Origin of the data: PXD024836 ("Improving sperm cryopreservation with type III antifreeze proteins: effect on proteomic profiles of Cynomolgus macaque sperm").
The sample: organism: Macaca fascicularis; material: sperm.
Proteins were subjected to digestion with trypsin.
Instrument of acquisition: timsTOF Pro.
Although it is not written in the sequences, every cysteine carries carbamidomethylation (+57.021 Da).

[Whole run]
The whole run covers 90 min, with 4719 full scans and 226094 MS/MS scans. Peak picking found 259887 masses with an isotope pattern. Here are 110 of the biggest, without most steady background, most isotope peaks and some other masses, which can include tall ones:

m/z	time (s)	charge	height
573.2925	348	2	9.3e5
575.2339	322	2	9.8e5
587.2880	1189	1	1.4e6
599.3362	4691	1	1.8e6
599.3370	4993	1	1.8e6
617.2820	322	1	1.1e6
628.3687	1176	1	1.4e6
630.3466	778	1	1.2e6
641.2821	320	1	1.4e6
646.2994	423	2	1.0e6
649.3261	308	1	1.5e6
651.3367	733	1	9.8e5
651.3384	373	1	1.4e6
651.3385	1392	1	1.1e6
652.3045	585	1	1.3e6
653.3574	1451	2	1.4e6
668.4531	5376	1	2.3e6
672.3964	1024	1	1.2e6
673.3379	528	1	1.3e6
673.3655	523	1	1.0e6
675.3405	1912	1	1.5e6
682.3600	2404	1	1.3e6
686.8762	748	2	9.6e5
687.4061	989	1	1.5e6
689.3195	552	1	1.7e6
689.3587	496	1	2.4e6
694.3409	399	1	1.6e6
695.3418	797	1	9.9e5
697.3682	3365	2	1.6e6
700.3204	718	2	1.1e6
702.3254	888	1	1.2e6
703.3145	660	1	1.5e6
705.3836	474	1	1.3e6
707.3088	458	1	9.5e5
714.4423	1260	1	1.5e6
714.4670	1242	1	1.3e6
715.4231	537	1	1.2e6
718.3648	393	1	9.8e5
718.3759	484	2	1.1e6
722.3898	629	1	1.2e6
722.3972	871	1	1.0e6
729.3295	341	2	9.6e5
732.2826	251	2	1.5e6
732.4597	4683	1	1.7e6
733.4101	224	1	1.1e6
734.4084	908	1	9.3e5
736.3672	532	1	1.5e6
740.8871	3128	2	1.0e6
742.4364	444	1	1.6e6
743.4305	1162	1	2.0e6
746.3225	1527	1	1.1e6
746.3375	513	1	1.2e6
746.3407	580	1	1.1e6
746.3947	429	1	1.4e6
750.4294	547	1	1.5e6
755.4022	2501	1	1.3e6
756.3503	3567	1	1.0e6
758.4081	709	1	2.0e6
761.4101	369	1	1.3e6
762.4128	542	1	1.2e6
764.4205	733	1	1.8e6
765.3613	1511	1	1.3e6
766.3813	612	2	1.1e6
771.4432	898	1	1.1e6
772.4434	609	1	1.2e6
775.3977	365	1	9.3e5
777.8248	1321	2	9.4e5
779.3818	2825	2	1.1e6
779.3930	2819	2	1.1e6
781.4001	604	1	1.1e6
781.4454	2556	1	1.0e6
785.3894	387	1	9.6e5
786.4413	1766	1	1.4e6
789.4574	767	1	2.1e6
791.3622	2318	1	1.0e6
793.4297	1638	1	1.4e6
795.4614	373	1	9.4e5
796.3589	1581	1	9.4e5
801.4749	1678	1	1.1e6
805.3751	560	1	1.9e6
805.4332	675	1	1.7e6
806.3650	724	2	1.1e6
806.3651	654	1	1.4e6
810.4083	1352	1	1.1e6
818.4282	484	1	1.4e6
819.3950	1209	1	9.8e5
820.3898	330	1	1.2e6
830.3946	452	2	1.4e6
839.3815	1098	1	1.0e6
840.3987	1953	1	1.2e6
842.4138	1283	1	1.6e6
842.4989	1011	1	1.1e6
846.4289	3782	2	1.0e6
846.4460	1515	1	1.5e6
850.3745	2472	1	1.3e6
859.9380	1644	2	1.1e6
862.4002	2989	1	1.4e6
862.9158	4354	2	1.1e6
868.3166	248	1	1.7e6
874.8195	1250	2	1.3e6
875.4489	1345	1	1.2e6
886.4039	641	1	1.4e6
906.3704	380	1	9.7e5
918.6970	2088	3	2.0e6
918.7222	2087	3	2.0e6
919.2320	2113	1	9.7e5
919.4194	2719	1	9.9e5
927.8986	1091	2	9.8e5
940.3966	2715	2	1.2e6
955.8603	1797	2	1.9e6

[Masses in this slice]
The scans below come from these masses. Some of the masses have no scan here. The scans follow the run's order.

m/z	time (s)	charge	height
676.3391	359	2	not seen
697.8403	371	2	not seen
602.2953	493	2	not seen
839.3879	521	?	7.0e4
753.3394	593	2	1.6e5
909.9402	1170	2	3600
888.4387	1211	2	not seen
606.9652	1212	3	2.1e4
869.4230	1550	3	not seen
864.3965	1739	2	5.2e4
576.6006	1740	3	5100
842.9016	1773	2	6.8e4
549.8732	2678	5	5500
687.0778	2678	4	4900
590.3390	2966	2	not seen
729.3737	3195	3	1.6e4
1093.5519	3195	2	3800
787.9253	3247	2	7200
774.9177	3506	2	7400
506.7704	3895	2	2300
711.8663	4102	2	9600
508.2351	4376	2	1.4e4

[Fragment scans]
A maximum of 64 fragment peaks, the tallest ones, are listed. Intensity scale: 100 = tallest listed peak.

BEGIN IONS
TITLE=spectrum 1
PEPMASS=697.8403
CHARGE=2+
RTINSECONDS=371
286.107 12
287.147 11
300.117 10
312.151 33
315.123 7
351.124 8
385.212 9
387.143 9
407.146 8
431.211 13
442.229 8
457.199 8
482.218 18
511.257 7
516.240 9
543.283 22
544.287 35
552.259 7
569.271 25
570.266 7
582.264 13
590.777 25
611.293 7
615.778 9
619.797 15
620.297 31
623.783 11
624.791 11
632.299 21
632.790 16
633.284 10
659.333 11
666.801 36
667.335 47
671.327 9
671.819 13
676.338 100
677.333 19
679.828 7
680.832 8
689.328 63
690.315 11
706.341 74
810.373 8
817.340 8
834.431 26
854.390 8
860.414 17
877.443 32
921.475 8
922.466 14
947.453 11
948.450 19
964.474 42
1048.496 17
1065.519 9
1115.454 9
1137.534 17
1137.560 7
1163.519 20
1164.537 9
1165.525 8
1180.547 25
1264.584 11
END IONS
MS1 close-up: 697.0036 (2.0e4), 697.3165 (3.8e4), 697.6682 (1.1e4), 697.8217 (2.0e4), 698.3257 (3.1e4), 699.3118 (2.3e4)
Annotated peaks: 385.212 (y(3)) | 543.283 (y(5)) | 706.341 (y(6)) | 877.443 (y(7)) | 964.474 (y(8)) | 1065.519 (y(9)) | 1180.547 (y(10)) | 590.777 (y(10)²⁺) | 431.211 (b(4)) | 624.791 (b(11)²⁺) | 860.414 (y(7)-NH3) | 947.453 (y(8)-NH3) | 1048.496 (y(9)-NH3) | 1163.519 (y(10)-NH3) | 582.264 (y(10)-NH3²⁺) | 632.299 (y(11)-H2O²⁺) | 632.790 (y(11)-NH3²⁺) | 312.151 (b(3)-H2O) | 671.327 (b(6)-H2O) | 615.778 (b(11)-H2O²⁺) | 689.328 (prec-NH3²⁺)
Best hit: LTDTSK(carb)YTGTHK, 90%

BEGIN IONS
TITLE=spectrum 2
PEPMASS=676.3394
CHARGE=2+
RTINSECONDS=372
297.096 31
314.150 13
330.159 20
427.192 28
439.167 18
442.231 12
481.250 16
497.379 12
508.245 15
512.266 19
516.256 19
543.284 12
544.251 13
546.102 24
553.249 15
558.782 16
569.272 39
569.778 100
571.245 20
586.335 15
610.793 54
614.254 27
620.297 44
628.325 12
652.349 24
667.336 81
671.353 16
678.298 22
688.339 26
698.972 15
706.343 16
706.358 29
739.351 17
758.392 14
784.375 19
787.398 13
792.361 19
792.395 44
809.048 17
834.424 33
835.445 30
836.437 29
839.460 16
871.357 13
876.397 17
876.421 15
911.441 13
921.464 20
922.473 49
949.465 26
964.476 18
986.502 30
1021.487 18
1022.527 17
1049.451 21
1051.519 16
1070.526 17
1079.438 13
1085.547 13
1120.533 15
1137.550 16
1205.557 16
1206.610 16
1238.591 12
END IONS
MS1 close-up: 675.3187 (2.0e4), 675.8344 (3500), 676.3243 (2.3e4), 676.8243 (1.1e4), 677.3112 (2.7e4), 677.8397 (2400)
Relative to scan 1, this peptide measures about 43.00 Da lighter. Recurring here: that scan's y(5). Moved by the same mass, divided by the ion's charge: scan 1's y(7) to 834.424, y(8) to 921.464, y(9) to 1022.527, y(10) to 1137.550, y(10)²⁺ to 569.272.
Annotated peaks: 442.231 (y(4)) | 543.284 (y(5)) | 706.358 (y(6)) | 834.424 (y(7)) | 921.464 (y(8)) | 1022.527 (y(9)) | 1137.550 (y(10)) | 569.272 (y(10)²⁺) | 1238.591 (y(11)) | 330.159 (b(3)) | 1205.557 (b(11)) | 688.339 (y(6)-H2O) | 1120.533 (y(10)-NH3) | 610.793 (y(11)-H2O²⁺) | 628.325 (b(6)-H2O) | 792.361 (b(7)-NH3) | 949.465 (b(9)-H2O) | 667.336 (prec-H2O²⁺)
Best hit: LTDTSKYTGTHK, 99%

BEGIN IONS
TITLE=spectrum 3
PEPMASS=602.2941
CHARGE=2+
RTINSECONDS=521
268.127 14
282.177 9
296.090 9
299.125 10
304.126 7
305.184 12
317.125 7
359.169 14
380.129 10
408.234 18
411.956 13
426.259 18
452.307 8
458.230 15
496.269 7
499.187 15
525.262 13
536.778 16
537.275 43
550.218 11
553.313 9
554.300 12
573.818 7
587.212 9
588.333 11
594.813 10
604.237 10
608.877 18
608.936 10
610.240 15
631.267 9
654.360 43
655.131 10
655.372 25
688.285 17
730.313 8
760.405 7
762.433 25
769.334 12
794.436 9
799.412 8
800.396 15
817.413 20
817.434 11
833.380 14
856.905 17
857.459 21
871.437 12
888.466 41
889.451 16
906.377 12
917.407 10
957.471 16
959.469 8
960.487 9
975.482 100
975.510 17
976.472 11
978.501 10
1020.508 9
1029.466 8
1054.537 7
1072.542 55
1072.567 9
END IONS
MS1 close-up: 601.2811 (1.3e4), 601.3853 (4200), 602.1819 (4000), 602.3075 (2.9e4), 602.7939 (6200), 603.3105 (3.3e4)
Annotated peaks: 553.313 (y(4)) | 654.360 (y(5)) | 817.434 (y(6)) | 888.466 (y(7)) | 975.510 (y(8)) | 1072.542 (y(9)) | 536.778 (y(9)²⁺) | 1029.466 (b(9)) | 408.234 (y(3)-NH3) | 799.412 (y(6)-H2O) | 800.396 (y(6)-NH3) | 871.437 (y(7)-NH3) | 957.471 (y(8)-H2O) | 1054.537 (y(9)-H2O)
Best hit: MPSAYTQHLR, 99%

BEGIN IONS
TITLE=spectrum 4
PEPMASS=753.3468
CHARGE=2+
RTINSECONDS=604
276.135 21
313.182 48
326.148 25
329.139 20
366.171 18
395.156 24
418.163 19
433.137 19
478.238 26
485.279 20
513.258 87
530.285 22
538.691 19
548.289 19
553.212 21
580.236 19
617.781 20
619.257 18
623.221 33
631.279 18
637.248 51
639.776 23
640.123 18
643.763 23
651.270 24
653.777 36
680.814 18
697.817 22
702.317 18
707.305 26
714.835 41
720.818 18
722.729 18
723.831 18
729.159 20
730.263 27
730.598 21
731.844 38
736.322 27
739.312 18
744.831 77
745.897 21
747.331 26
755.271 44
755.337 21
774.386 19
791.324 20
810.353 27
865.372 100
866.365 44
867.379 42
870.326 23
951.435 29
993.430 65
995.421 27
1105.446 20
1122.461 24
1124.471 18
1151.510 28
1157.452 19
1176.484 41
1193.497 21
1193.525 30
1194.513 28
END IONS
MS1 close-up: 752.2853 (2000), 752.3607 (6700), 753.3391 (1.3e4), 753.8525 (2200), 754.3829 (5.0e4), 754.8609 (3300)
Annotated peaks: 637.248 (y(5)) | 865.372 (y(7)) | 993.430 (y(8)) | 1122.461 (y(9)) | 1193.497 (y(10)) | 313.182 (b(3)) | 513.258 (b(5)) | 791.324 (y(6)-NH3) | 1105.446 (y(9)-NH3) | 1176.484 (y(10)-NH3) | 744.831 (prec-NH3²⁺) | 329.139 (QAE internal)
Best hit: ALQAEQGK(carb)SDMER, 40%

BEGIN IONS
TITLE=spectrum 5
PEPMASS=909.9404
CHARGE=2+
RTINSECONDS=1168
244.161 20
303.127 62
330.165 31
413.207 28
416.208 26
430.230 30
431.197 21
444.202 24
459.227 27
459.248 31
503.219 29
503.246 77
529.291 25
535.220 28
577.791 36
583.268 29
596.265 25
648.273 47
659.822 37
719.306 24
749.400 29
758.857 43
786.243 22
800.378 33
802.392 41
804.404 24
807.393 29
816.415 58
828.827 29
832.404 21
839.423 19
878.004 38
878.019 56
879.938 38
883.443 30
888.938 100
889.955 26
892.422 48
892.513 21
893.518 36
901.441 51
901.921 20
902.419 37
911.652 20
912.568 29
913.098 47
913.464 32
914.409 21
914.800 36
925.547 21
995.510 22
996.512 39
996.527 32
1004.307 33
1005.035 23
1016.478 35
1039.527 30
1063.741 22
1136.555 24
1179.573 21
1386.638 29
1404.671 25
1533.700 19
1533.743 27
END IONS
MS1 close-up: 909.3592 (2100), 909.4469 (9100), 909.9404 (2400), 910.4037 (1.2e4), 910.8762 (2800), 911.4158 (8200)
Annotated peaks: nothing assigned
Best hit: unknown

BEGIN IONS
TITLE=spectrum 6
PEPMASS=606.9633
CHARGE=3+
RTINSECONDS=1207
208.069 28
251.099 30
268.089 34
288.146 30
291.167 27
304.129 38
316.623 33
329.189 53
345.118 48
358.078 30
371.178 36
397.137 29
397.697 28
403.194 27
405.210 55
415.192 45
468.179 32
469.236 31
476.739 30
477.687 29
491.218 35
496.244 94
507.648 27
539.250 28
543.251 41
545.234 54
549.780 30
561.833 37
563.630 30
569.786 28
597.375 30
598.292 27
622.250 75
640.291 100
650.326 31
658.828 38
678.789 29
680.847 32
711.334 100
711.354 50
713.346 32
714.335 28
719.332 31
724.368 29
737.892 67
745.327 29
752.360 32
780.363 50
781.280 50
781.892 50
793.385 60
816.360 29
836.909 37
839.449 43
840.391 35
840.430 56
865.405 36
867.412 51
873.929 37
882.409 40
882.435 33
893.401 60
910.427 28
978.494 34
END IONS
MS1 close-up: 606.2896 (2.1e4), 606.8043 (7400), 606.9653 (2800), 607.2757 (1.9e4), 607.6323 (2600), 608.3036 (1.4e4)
Annotated peaks: 496.244 (y(4)) | 640.291 (y(6)) | 711.334 (y(7)) | 882.435 (y(8)) | 658.828 (y(12)²⁺) | 836.909 (b(16)²⁺) | 865.405 (y(8)-NH3) | 978.494 (y(9)-NH3) | 650.326 (y(12)-NH3²⁺) | 793.385 (y(15)-H2O²⁺) | 719.332 (b(7)-H2O)
Best hit: SQSLSYASLK(carb)AGSHDPK, 40%

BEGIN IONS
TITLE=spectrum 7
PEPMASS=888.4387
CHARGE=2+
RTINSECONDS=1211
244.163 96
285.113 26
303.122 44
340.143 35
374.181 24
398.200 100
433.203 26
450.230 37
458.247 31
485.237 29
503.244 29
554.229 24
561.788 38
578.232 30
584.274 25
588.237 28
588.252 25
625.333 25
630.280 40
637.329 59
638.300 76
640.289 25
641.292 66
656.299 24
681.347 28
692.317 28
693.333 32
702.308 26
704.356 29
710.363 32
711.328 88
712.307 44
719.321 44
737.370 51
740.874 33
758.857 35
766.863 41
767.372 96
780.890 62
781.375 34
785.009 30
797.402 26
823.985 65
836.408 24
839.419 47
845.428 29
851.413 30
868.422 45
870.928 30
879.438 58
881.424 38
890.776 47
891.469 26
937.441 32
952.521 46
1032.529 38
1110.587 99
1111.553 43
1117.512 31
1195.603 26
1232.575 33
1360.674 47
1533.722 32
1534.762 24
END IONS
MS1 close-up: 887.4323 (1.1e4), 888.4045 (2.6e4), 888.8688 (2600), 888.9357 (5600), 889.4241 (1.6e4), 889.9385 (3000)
Annotated peaks: 244.163 (y(2)) | 640.289 (y(6)) | 711.328 (y(7)) | 839.419 (y(8)) | 952.521 (y(9)) | 1110.587 (y(11)) | 637.329 (y(12)²⁺) | 1360.674 (y(13)) | 737.370 (y(14)²⁺) | 780.890 (y(15)²⁺) | 303.122 (b(3)) | 503.244 (b(5)) | 937.441 (b(9)) | 766.863 (b(15)²⁺) | 693.333 (y(7)-H2O) | 836.408 (y(16)-NH3²⁺) | 285.113 (b(3)-H2O) | 398.200 (b(4)-H2O) | 485.237 (b(5)-H2O) | 719.321 (b(7)-H2O) | 879.438 (prec-H2O²⁺)
Best hit: SQSLSYASLKAGSHDPK, 90%

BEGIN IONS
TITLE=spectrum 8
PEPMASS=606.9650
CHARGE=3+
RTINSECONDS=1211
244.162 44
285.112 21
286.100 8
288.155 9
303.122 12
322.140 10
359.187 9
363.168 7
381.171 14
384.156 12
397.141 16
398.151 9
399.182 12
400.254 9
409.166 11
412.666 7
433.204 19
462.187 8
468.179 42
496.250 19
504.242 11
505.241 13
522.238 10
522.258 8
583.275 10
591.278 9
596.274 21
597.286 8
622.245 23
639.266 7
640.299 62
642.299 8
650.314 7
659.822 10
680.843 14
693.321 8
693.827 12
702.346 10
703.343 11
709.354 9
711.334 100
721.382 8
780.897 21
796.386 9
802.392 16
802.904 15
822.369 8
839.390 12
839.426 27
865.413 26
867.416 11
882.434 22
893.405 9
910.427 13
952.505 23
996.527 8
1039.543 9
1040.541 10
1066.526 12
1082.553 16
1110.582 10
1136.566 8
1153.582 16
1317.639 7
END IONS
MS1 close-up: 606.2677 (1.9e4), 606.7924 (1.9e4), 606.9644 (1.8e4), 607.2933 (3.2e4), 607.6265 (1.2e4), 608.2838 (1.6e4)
Compared with scan 7, this peptide measures about 43.01 Da heavier. The peaks in common include that scan's b(3), y(2), y(6) and y(7). Moved by the same mass, divided by the ion's charge: scan 7's y(8) to 882.434, y(11) to 1153.582, y(15)²⁺ to 802.392.
Annotated peaks: 244.162 (y(2)) | 359.187 (y(3)) | 496.250 (y(4)) | 583.275 (y(5)) | 640.299 (y(6)) | 711.334 (y(7)) | 882.434 (y(8)) | 1082.553 (y(10)) | 1153.582 (y(11)) | 702.346 (y(13)²⁺) | 802.392 (y(15)²⁺) | 303.122 (b(3)) | 693.321 (y(7)-H2O) | 865.413 (y(8)-NH3) | 433.204 (y(8)-NH3²⁺) | 1136.566 (y(11)-NH3) | 650.314 (y(12)-NH3²⁺) | 693.827 (y(13)-NH3²⁺) | 285.112 (b(3)-H2O) | 286.100 (b(3)-NH3) | 399.182 (b(4)-NH3) | 397.141 (GSHD internal) | 409.166 (SYAS internal)
Best hit: SQSLSYASLK(carb)AGSHDPK, 70%

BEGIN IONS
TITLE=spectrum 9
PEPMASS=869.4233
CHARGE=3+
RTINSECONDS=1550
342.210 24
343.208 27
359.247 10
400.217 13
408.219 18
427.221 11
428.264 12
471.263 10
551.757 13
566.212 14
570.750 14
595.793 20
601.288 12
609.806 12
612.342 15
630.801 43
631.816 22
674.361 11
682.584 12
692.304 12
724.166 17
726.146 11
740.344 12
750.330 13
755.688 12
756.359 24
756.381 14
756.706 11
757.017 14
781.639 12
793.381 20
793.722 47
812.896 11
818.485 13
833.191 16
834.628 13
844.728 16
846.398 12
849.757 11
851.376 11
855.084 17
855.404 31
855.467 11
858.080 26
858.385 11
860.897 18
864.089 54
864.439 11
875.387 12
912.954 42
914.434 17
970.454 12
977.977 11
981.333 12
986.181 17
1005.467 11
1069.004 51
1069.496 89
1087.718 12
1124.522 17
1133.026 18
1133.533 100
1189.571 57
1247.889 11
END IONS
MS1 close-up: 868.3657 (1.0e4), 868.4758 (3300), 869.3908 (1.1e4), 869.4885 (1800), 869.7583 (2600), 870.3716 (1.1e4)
Annotated peaks: 740.344 (y(6)) | 1189.571 (y(11)) | 630.801 (y(12)²⁺) | 855.404 (y(16)²⁺) | 1069.004 (y(20)²⁺) | 1133.026 (y(21)²⁺) | 755.688 (y(21)³⁺) | 342.210 (b(3)) | 609.806 (b(11)²⁺) | 793.381 (y(7)-H2O) | 846.398 (y(16)-H2O²⁺) | 1124.522 (y(21)-NH3²⁺) | 601.288 (b(11)-NH3²⁺)
Best hit: GK(carb)IQGQELSAYQAPSPPAHSGFHR, 40%

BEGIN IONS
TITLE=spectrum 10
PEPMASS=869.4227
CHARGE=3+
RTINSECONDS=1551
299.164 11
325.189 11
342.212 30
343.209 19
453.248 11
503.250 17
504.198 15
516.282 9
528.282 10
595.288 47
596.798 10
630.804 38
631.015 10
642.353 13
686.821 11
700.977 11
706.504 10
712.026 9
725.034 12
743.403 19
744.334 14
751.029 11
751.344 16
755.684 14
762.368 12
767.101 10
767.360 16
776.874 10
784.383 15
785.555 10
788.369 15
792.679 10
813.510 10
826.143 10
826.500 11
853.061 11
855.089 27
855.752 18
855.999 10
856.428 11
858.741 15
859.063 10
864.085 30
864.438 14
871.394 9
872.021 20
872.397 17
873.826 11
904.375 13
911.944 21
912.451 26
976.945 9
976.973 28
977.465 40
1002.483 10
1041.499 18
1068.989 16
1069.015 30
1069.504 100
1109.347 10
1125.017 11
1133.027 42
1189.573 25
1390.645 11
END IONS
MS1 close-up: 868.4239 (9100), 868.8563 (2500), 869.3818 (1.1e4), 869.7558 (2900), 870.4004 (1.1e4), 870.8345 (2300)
Annotated peaks: 503.250 (y(9)²⁺) | 1189.573 (y(11)) | 595.288 (y(11)²⁺) | 630.804 (y(12)²⁺) | 911.944 (y(17)²⁺) | 1069.015 (y(20)²⁺) | 1133.027 (y(21)²⁺) | 342.212 (b(3)) | 784.383 (b(7)) | 528.282 (b(10)²⁺) | 1002.483 (b(19)²⁺) | 325.189 (b(3)-NH3) | 453.248 (b(4)-NH3) | 767.360 (b(7)-NH3) | 912.451 (y(17)²⁺ isotope)
Best hit: GK(carb)IQGQELSAYQAPSPPAHSGFHR, 40%

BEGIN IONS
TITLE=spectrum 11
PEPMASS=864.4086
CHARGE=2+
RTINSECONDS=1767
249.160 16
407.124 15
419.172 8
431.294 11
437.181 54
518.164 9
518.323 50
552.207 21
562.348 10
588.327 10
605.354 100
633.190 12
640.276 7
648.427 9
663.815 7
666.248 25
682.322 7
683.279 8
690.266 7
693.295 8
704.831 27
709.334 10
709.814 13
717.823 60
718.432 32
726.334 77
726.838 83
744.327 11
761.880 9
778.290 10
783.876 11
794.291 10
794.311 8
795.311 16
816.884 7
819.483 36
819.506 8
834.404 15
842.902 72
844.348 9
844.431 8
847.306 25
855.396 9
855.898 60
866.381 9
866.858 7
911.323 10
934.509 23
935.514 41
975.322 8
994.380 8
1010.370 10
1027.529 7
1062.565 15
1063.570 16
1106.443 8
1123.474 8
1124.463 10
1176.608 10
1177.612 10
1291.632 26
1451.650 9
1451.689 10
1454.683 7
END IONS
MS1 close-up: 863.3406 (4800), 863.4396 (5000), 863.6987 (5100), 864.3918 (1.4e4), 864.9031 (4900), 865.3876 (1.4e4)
Annotated peaks: 431.294 (y(3)) | 518.323 (y(4)) | 605.354 (y(5)) | 718.432 (y(6)) | 819.483 (y(7)) | 934.509 (y(8)) | 1062.565 (y(9)) | 1176.608 (y(10)) | 1291.632 (y(11)) | 1451.650 (y(12)) | 726.334 (y(12)²⁺) | 437.181 (b(3)) | 552.207 (b(4)) | 666.248 (b(5)) | 794.311 (b(6)) | 1010.370 (b(8)) | 588.327 (y(5)-NH3) | 717.823 (y(12)-NH3²⁺) | 419.172 (b(3)-H2O) | 1106.443 (b(9)-NH3) | 249.160 (a(2)) | 855.396 (prec-H2O²⁺) | 855.898 (prec-NH3²⁺) | 726.838 (y(12)²⁺ isotope) | 1063.570 (y(9) isotope) | 1177.612 (y(10) isotope)
Best hit: YICDNQDTISSK(carb)LK, 90%

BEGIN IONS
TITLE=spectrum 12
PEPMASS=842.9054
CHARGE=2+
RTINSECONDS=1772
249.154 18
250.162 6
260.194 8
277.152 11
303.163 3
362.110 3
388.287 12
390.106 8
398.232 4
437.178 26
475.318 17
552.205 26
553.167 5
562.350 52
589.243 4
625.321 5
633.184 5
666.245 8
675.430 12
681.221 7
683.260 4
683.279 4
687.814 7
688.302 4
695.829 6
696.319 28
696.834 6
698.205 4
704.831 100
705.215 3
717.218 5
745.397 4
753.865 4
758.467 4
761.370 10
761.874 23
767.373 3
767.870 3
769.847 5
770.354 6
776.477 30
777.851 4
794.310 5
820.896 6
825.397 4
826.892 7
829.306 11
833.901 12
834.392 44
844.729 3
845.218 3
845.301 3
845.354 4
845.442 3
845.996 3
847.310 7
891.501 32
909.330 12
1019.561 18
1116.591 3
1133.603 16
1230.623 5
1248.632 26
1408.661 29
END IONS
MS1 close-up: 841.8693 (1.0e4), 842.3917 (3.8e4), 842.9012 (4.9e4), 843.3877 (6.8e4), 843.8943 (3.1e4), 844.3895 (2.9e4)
Compared with scan 11, this peptide measures about 43.01 Da lighter. Shared peaks include scan 11's b(3), b(4), b(5) and b(6). Moved by the same mass: that scan's y(3) to 388.287, y(4) to 475.318, y(5) to 562.350, y(6) to 675.430, y(7) to 776.477.
Annotated peaks: 260.194 (y(2)) | 388.287 (y(3)) | 475.318 (y(4)) | 562.350 (y(5)) | 675.430 (y(6)) | 776.477 (y(7)) | 891.501 (y(8)) | 1019.561 (y(9)) | 1133.603 (y(10)) | 1248.632 (y(11)) | 1408.661 (y(12)) | 704.831 (y(12)²⁺) | 761.370 (y(13)²⁺) | 277.152 (b(2)) | 437.178 (b(3)) | 552.205 (b(4)) | 666.245 (b(5)) | 794.310 (b(6)) | 909.330 (b(7)) | 769.847 (b(13)²⁺) | 758.467 (y(7)-H2O) | 1230.623 (y(11)-H2O) | 695.829 (y(12)-H2O²⁺) | 696.319 (y(12)-NH3²⁺) | 249.154 (a(2)) | 833.901 (prec-H2O²⁺) | 834.392 (prec-NH3²⁺) | 303.163 (SSK internal) | 390.106 (CDN internal) | 770.354 (b(13)²⁺ isotope)
Best hit: YICDNQDTISSKLK, 99%

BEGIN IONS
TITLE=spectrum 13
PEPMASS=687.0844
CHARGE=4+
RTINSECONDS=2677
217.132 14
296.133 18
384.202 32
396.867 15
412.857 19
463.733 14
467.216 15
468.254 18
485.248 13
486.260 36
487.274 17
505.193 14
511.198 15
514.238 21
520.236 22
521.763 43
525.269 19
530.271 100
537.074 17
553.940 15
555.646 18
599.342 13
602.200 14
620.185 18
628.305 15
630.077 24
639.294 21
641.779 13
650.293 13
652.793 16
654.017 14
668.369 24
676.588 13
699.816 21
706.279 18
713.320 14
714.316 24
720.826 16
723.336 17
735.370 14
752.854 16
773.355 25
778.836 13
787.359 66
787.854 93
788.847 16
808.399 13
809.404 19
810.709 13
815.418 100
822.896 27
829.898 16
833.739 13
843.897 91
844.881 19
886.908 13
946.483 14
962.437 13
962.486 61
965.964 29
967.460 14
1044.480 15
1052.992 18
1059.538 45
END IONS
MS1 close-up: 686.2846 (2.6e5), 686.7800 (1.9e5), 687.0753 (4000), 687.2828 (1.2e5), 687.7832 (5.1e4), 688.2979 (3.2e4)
Annotated peaks: 486.260 (y(4)) | 599.342 (y(5)) | 815.418 (y(7)) | 962.486 (y(8)) | 1059.538 (y(9)) | 530.271 (y(9)²⁺) | 833.739 (y(20)³⁺) | 384.202 (b(3)) | 713.320 (b(6)) | 787.359 (b(12)²⁺) | 843.897 (b(13)²⁺) | 965.964 (b(15)²⁺) | 468.254 (y(4)-H2O) | 668.369 (y(6)-H2O) | 521.763 (y(9)-NH3²⁺) | 714.316 (b(11)-NH3²⁺) | 778.836 (b(12)-NH3²⁺) | 787.854 (b(12)²⁺ isotope)
Best hit: FVHEAEK(carb)FRPCEIPFESLTTHK, 30%

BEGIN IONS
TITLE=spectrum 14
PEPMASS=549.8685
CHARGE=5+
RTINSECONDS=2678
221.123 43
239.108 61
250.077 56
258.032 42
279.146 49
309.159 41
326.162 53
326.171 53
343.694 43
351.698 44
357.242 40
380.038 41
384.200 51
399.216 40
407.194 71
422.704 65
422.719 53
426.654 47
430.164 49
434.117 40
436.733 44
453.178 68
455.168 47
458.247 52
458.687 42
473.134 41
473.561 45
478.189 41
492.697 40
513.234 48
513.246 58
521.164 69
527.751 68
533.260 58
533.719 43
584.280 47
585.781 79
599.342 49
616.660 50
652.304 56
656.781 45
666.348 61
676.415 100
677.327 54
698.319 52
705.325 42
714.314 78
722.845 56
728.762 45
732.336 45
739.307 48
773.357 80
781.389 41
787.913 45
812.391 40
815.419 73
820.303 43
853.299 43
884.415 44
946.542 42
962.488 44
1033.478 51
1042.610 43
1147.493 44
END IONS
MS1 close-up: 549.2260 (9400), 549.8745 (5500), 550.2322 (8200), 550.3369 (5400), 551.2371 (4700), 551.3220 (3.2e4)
Annotated peaks: 599.342 (y(5)) | 343.694 (y(6)²⁺) | 815.419 (y(7)) | 962.488 (y(8)) | 384.200 (b(3)) | 513.246 (b(4)) | 584.280 (b(5)) | 884.415 (b(7)) | 722.845 (b(11)²⁺) | 399.216 (y(7)-H2O²⁺) | 585.781 (b(9)-NH3²⁺) | 714.314 (b(11)-NH3²⁺)
Best hit: FVHEAEK(carb)FRPCEIPFESLTTHK, 40%

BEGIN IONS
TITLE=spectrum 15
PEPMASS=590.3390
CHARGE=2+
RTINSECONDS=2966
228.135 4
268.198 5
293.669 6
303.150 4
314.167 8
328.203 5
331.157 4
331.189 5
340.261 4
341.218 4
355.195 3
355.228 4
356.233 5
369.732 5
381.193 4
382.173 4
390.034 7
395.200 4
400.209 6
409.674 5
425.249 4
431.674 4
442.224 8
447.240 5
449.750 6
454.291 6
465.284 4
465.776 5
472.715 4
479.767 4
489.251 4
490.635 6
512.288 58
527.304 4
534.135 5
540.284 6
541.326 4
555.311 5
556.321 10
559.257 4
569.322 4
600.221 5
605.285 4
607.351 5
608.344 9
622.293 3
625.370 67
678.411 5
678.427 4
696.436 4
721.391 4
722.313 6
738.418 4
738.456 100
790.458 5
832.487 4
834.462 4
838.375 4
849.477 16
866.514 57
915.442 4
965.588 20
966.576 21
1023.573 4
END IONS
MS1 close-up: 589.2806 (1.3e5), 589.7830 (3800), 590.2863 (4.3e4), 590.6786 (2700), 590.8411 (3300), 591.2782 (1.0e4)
Annotated peaks: 512.288 (y(4)) | 625.370 (y(5)) | 738.456 (y(6)) | 369.732 (y(6)²⁺) | 866.514 (y(7)) | 965.588 (y(8)) | 314.167 (b(3)) | 442.224 (b(4)) | 555.311 (b(5)) | 381.193 (y(3)-H2O) | 382.173 (y(3)-NH3) | 607.351 (y(5)-H2O) | 608.344 (y(5)-NH3) | 849.477 (y(7)-NH3) | 425.249 (y(7)-NH3²⁺) | 341.218 (VQL internal) | 355.228 (QLL internal)
Best hit: DVVQLLLSHR, 99%

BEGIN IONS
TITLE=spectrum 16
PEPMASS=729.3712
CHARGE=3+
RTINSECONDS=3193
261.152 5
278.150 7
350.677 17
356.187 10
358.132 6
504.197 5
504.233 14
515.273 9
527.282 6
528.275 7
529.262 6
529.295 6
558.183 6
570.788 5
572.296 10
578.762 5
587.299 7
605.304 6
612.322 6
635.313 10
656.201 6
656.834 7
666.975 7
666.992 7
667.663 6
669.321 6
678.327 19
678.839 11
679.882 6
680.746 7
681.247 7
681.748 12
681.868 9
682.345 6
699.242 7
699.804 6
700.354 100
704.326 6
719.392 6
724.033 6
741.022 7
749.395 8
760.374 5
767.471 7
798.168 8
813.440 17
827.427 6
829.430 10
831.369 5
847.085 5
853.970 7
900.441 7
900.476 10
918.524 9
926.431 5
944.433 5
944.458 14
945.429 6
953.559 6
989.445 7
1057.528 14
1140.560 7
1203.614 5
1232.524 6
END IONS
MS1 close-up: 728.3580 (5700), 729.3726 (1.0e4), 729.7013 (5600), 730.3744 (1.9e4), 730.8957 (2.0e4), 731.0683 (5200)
Annotated peaks: 261.152 (y(2)) | 504.233 (y(5)) | 700.354 (y(7)) | 350.677 (y(7)²⁺) | 813.440 (y(8)) | 900.476 (y(9)) | 587.299 (b(5)) | 829.430 (b(7)) | 944.458 (b(8)) | 1057.528 (b(9)) | 529.262 (b(9)²⁺) | 682.345 (y(7)-H2O) | 926.431 (b(8)-H2O) | 1140.560 (b(10)-H2O) | 570.788 (b(10)-H2O²⁺) | 635.313 (b(11)-NH3²⁺) | 678.327 (b(12)-H2O²⁺) | 678.839 (b(12)-NH3²⁺) | 358.132 (GADN internal)
Best hit: LTDKELEDLTQSLPVGADNK, 90%

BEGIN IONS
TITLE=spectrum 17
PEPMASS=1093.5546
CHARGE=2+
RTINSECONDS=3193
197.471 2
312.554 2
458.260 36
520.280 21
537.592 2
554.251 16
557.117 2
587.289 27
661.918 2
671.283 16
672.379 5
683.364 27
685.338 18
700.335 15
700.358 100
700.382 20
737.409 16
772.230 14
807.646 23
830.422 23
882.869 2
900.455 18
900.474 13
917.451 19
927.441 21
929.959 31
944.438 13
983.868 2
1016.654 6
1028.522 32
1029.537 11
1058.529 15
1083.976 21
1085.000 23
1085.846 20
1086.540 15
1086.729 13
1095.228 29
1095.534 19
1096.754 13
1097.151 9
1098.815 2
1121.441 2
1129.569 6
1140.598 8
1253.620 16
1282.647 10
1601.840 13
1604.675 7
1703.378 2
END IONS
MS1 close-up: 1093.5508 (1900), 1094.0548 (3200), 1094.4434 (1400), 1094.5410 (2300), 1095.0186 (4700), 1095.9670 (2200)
The same neutral mass as scan 16, in a different charge state and at about the same time. The peaks in common include scan 16's b(5), b(8), y(7) and y(9).
Annotated peaks: 700.358 (y(7)) | 900.474 (y(9)) | 1028.522 (y(10)) | 1129.569 (y(11)) | 458.260 (b(4)) | 587.289 (b(5)) | 700.382 (b(6)) | 944.438 (b(8)) | 683.364 (b(6)-NH3) | 927.441 (b(8)-NH3) | 1140.598 (b(10)-H2O) | 554.251 (PVGADN internal)
Best hit: LTDKELEDLTQSLPVGADNK, 90%

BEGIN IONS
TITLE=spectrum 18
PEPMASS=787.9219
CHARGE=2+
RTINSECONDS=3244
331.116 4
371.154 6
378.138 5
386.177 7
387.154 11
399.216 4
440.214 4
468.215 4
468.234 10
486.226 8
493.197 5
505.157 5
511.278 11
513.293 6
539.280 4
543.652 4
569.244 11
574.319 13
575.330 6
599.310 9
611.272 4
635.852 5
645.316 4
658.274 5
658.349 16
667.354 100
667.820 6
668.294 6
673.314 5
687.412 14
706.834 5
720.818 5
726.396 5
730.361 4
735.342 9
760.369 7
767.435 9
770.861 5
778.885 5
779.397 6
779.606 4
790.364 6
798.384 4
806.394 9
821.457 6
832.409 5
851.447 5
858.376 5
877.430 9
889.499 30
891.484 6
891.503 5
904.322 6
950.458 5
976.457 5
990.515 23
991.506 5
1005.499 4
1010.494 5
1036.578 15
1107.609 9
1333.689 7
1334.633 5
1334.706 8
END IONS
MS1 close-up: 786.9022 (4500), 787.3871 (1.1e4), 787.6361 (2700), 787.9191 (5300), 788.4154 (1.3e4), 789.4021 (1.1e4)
Annotated peaks: 574.319 (y(5)) | 687.412 (y(6)) | 889.499 (y(8)) | 1036.578 (y(9)) | 1107.609 (y(10)) | 1333.689 (y(12)) | 667.354 (y(12)²⁺) | 539.280 (b(6)) | 658.349 (y(12)-H2O²⁺)
Best hit: AGIPEAFTTLGTIQR, 90%

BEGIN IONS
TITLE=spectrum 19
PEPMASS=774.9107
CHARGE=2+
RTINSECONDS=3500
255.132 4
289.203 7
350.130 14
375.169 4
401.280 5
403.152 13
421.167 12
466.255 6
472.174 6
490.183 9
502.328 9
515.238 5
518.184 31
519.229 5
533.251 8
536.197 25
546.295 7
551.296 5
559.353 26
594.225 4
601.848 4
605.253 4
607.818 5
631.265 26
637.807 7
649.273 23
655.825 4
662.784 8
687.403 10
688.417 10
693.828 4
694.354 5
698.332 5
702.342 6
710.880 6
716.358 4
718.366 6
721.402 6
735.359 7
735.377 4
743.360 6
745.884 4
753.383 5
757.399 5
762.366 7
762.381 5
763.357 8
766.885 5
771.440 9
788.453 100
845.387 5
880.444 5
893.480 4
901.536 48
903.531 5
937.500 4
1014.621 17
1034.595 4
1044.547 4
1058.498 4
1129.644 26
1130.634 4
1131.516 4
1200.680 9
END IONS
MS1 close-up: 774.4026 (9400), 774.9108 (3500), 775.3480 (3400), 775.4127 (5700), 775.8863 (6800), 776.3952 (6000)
Annotated peaks: 401.280 (y(3)) | 502.328 (y(4)) | 559.353 (y(5)) | 687.403 (y(6)) | 788.453 (y(7)) | 901.536 (y(8)) | 1014.621 (y(9)) | 350.130 (b(3)) | 421.167 (b(4)) | 403.152 (b(4)-H2O) | 518.184 (b(5)-NH3) | 631.265 (b(6)-NH3) | 743.360 (b(7)-H2O) | 845.387 (b(8)-NH3) | 1131.516 (b(11)-NH3)
Best hit: EGYANLITQGTILR, 99%

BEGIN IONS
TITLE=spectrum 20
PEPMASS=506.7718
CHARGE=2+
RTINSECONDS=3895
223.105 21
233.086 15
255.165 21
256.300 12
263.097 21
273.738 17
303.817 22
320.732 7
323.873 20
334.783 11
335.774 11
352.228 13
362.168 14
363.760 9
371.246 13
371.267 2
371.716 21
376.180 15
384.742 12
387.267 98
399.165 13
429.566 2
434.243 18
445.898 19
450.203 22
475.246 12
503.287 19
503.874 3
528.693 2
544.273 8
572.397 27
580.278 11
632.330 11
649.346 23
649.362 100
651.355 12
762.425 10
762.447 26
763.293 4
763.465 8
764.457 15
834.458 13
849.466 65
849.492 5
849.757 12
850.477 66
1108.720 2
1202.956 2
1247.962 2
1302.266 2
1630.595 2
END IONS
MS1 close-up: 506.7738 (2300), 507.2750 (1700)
Annotated peaks: 387.267 (y(3)) | 649.362 (y(5)) | 762.447 (y(6)) | 849.492 (y(7)) | 632.330 (y(5)-NH3) | 223.105 (a(2))
Best hit: YSIFDVLR, 95%

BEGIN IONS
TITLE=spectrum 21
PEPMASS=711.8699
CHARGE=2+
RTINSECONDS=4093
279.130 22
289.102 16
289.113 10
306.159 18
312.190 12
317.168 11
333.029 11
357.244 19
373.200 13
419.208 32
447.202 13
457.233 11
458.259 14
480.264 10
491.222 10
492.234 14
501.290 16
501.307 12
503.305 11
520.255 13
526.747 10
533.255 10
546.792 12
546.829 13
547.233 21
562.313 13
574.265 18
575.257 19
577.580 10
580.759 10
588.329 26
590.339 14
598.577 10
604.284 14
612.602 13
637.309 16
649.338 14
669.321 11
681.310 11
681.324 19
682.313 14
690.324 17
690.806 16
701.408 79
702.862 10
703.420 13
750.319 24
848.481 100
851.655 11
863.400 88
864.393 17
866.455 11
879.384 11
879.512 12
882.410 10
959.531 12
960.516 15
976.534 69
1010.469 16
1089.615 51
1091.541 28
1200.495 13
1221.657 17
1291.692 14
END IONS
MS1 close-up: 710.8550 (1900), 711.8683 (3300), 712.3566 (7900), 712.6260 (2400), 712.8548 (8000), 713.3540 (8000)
Annotated peaks: 357.244 (y(3)) | 501.307 (y(5)) | 588.329 (y(6)) | 701.408 (y(7)) | 848.481 (y(8)) | 976.534 (y(9)) | 1089.615 (y(10)) | 1291.692 (y(12)) | 447.202 (b(4)) | 575.257 (b(5)) | 480.264 (y(9)-NH3²⁺) | 419.208 (a(4)) | 702.862 (prec-H2O²⁺) | 520.255 (MLQF internal)
Best hit: MAMLQFISSGLPK, 99%

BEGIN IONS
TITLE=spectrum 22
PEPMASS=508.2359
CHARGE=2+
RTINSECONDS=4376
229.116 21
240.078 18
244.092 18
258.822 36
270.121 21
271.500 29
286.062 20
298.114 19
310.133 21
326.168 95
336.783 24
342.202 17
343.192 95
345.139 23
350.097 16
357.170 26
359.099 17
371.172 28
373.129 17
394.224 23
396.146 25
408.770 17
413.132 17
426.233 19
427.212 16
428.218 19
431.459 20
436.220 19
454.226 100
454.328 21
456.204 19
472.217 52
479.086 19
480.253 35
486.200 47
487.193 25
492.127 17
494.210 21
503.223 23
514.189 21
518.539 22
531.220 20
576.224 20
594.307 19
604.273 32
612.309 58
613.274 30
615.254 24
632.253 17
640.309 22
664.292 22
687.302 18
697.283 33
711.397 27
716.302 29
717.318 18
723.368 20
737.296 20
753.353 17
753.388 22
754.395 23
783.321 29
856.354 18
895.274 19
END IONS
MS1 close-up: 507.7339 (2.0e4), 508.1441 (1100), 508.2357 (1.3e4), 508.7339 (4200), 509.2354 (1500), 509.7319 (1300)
Annotated peaks: nothing assigned
Best hit: unassigned

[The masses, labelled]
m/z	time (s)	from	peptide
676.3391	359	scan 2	LTDTSKYTGTHK
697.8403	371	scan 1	LTDTSK(carb)YTGTHK
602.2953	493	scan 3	MPSAYTQHLR
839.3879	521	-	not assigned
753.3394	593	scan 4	ALQAEQGK(carb)SDMER (only a guess)
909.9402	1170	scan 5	not assigned
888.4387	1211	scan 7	SQSLSYASLKAGSHDPK
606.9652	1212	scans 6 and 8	SQSLSYASLK(carb)AGSHDPK (uncertain)
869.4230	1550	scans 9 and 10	GK(carb)IQGQELSAYQAPSPPAHSGFHR (only a guess)
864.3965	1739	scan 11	YICDNQDTISSK(carb)LK
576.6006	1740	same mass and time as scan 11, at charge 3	YICDNQDTISSK(carb)LK
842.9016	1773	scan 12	YICDNQDTISSKLK
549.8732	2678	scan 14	FVHEAEK(carb)FRPCEIPFESLTTHK (only a guess)
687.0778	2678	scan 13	FVHEAEK(carb)FRPCEIPFESLTTHK (only a guess)
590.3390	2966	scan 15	DVVQLLLSHR
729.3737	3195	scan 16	LTDKELEDLTQSLPVGADNK
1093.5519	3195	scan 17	LTDKELEDLTQSLPVGADNK
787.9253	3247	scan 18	AGIPEAFTTLGTIQR
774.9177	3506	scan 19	EGYANLITQGTILR
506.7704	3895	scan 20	YSIFDVLR
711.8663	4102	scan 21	MAMLQFISSGLPK
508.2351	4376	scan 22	not assigned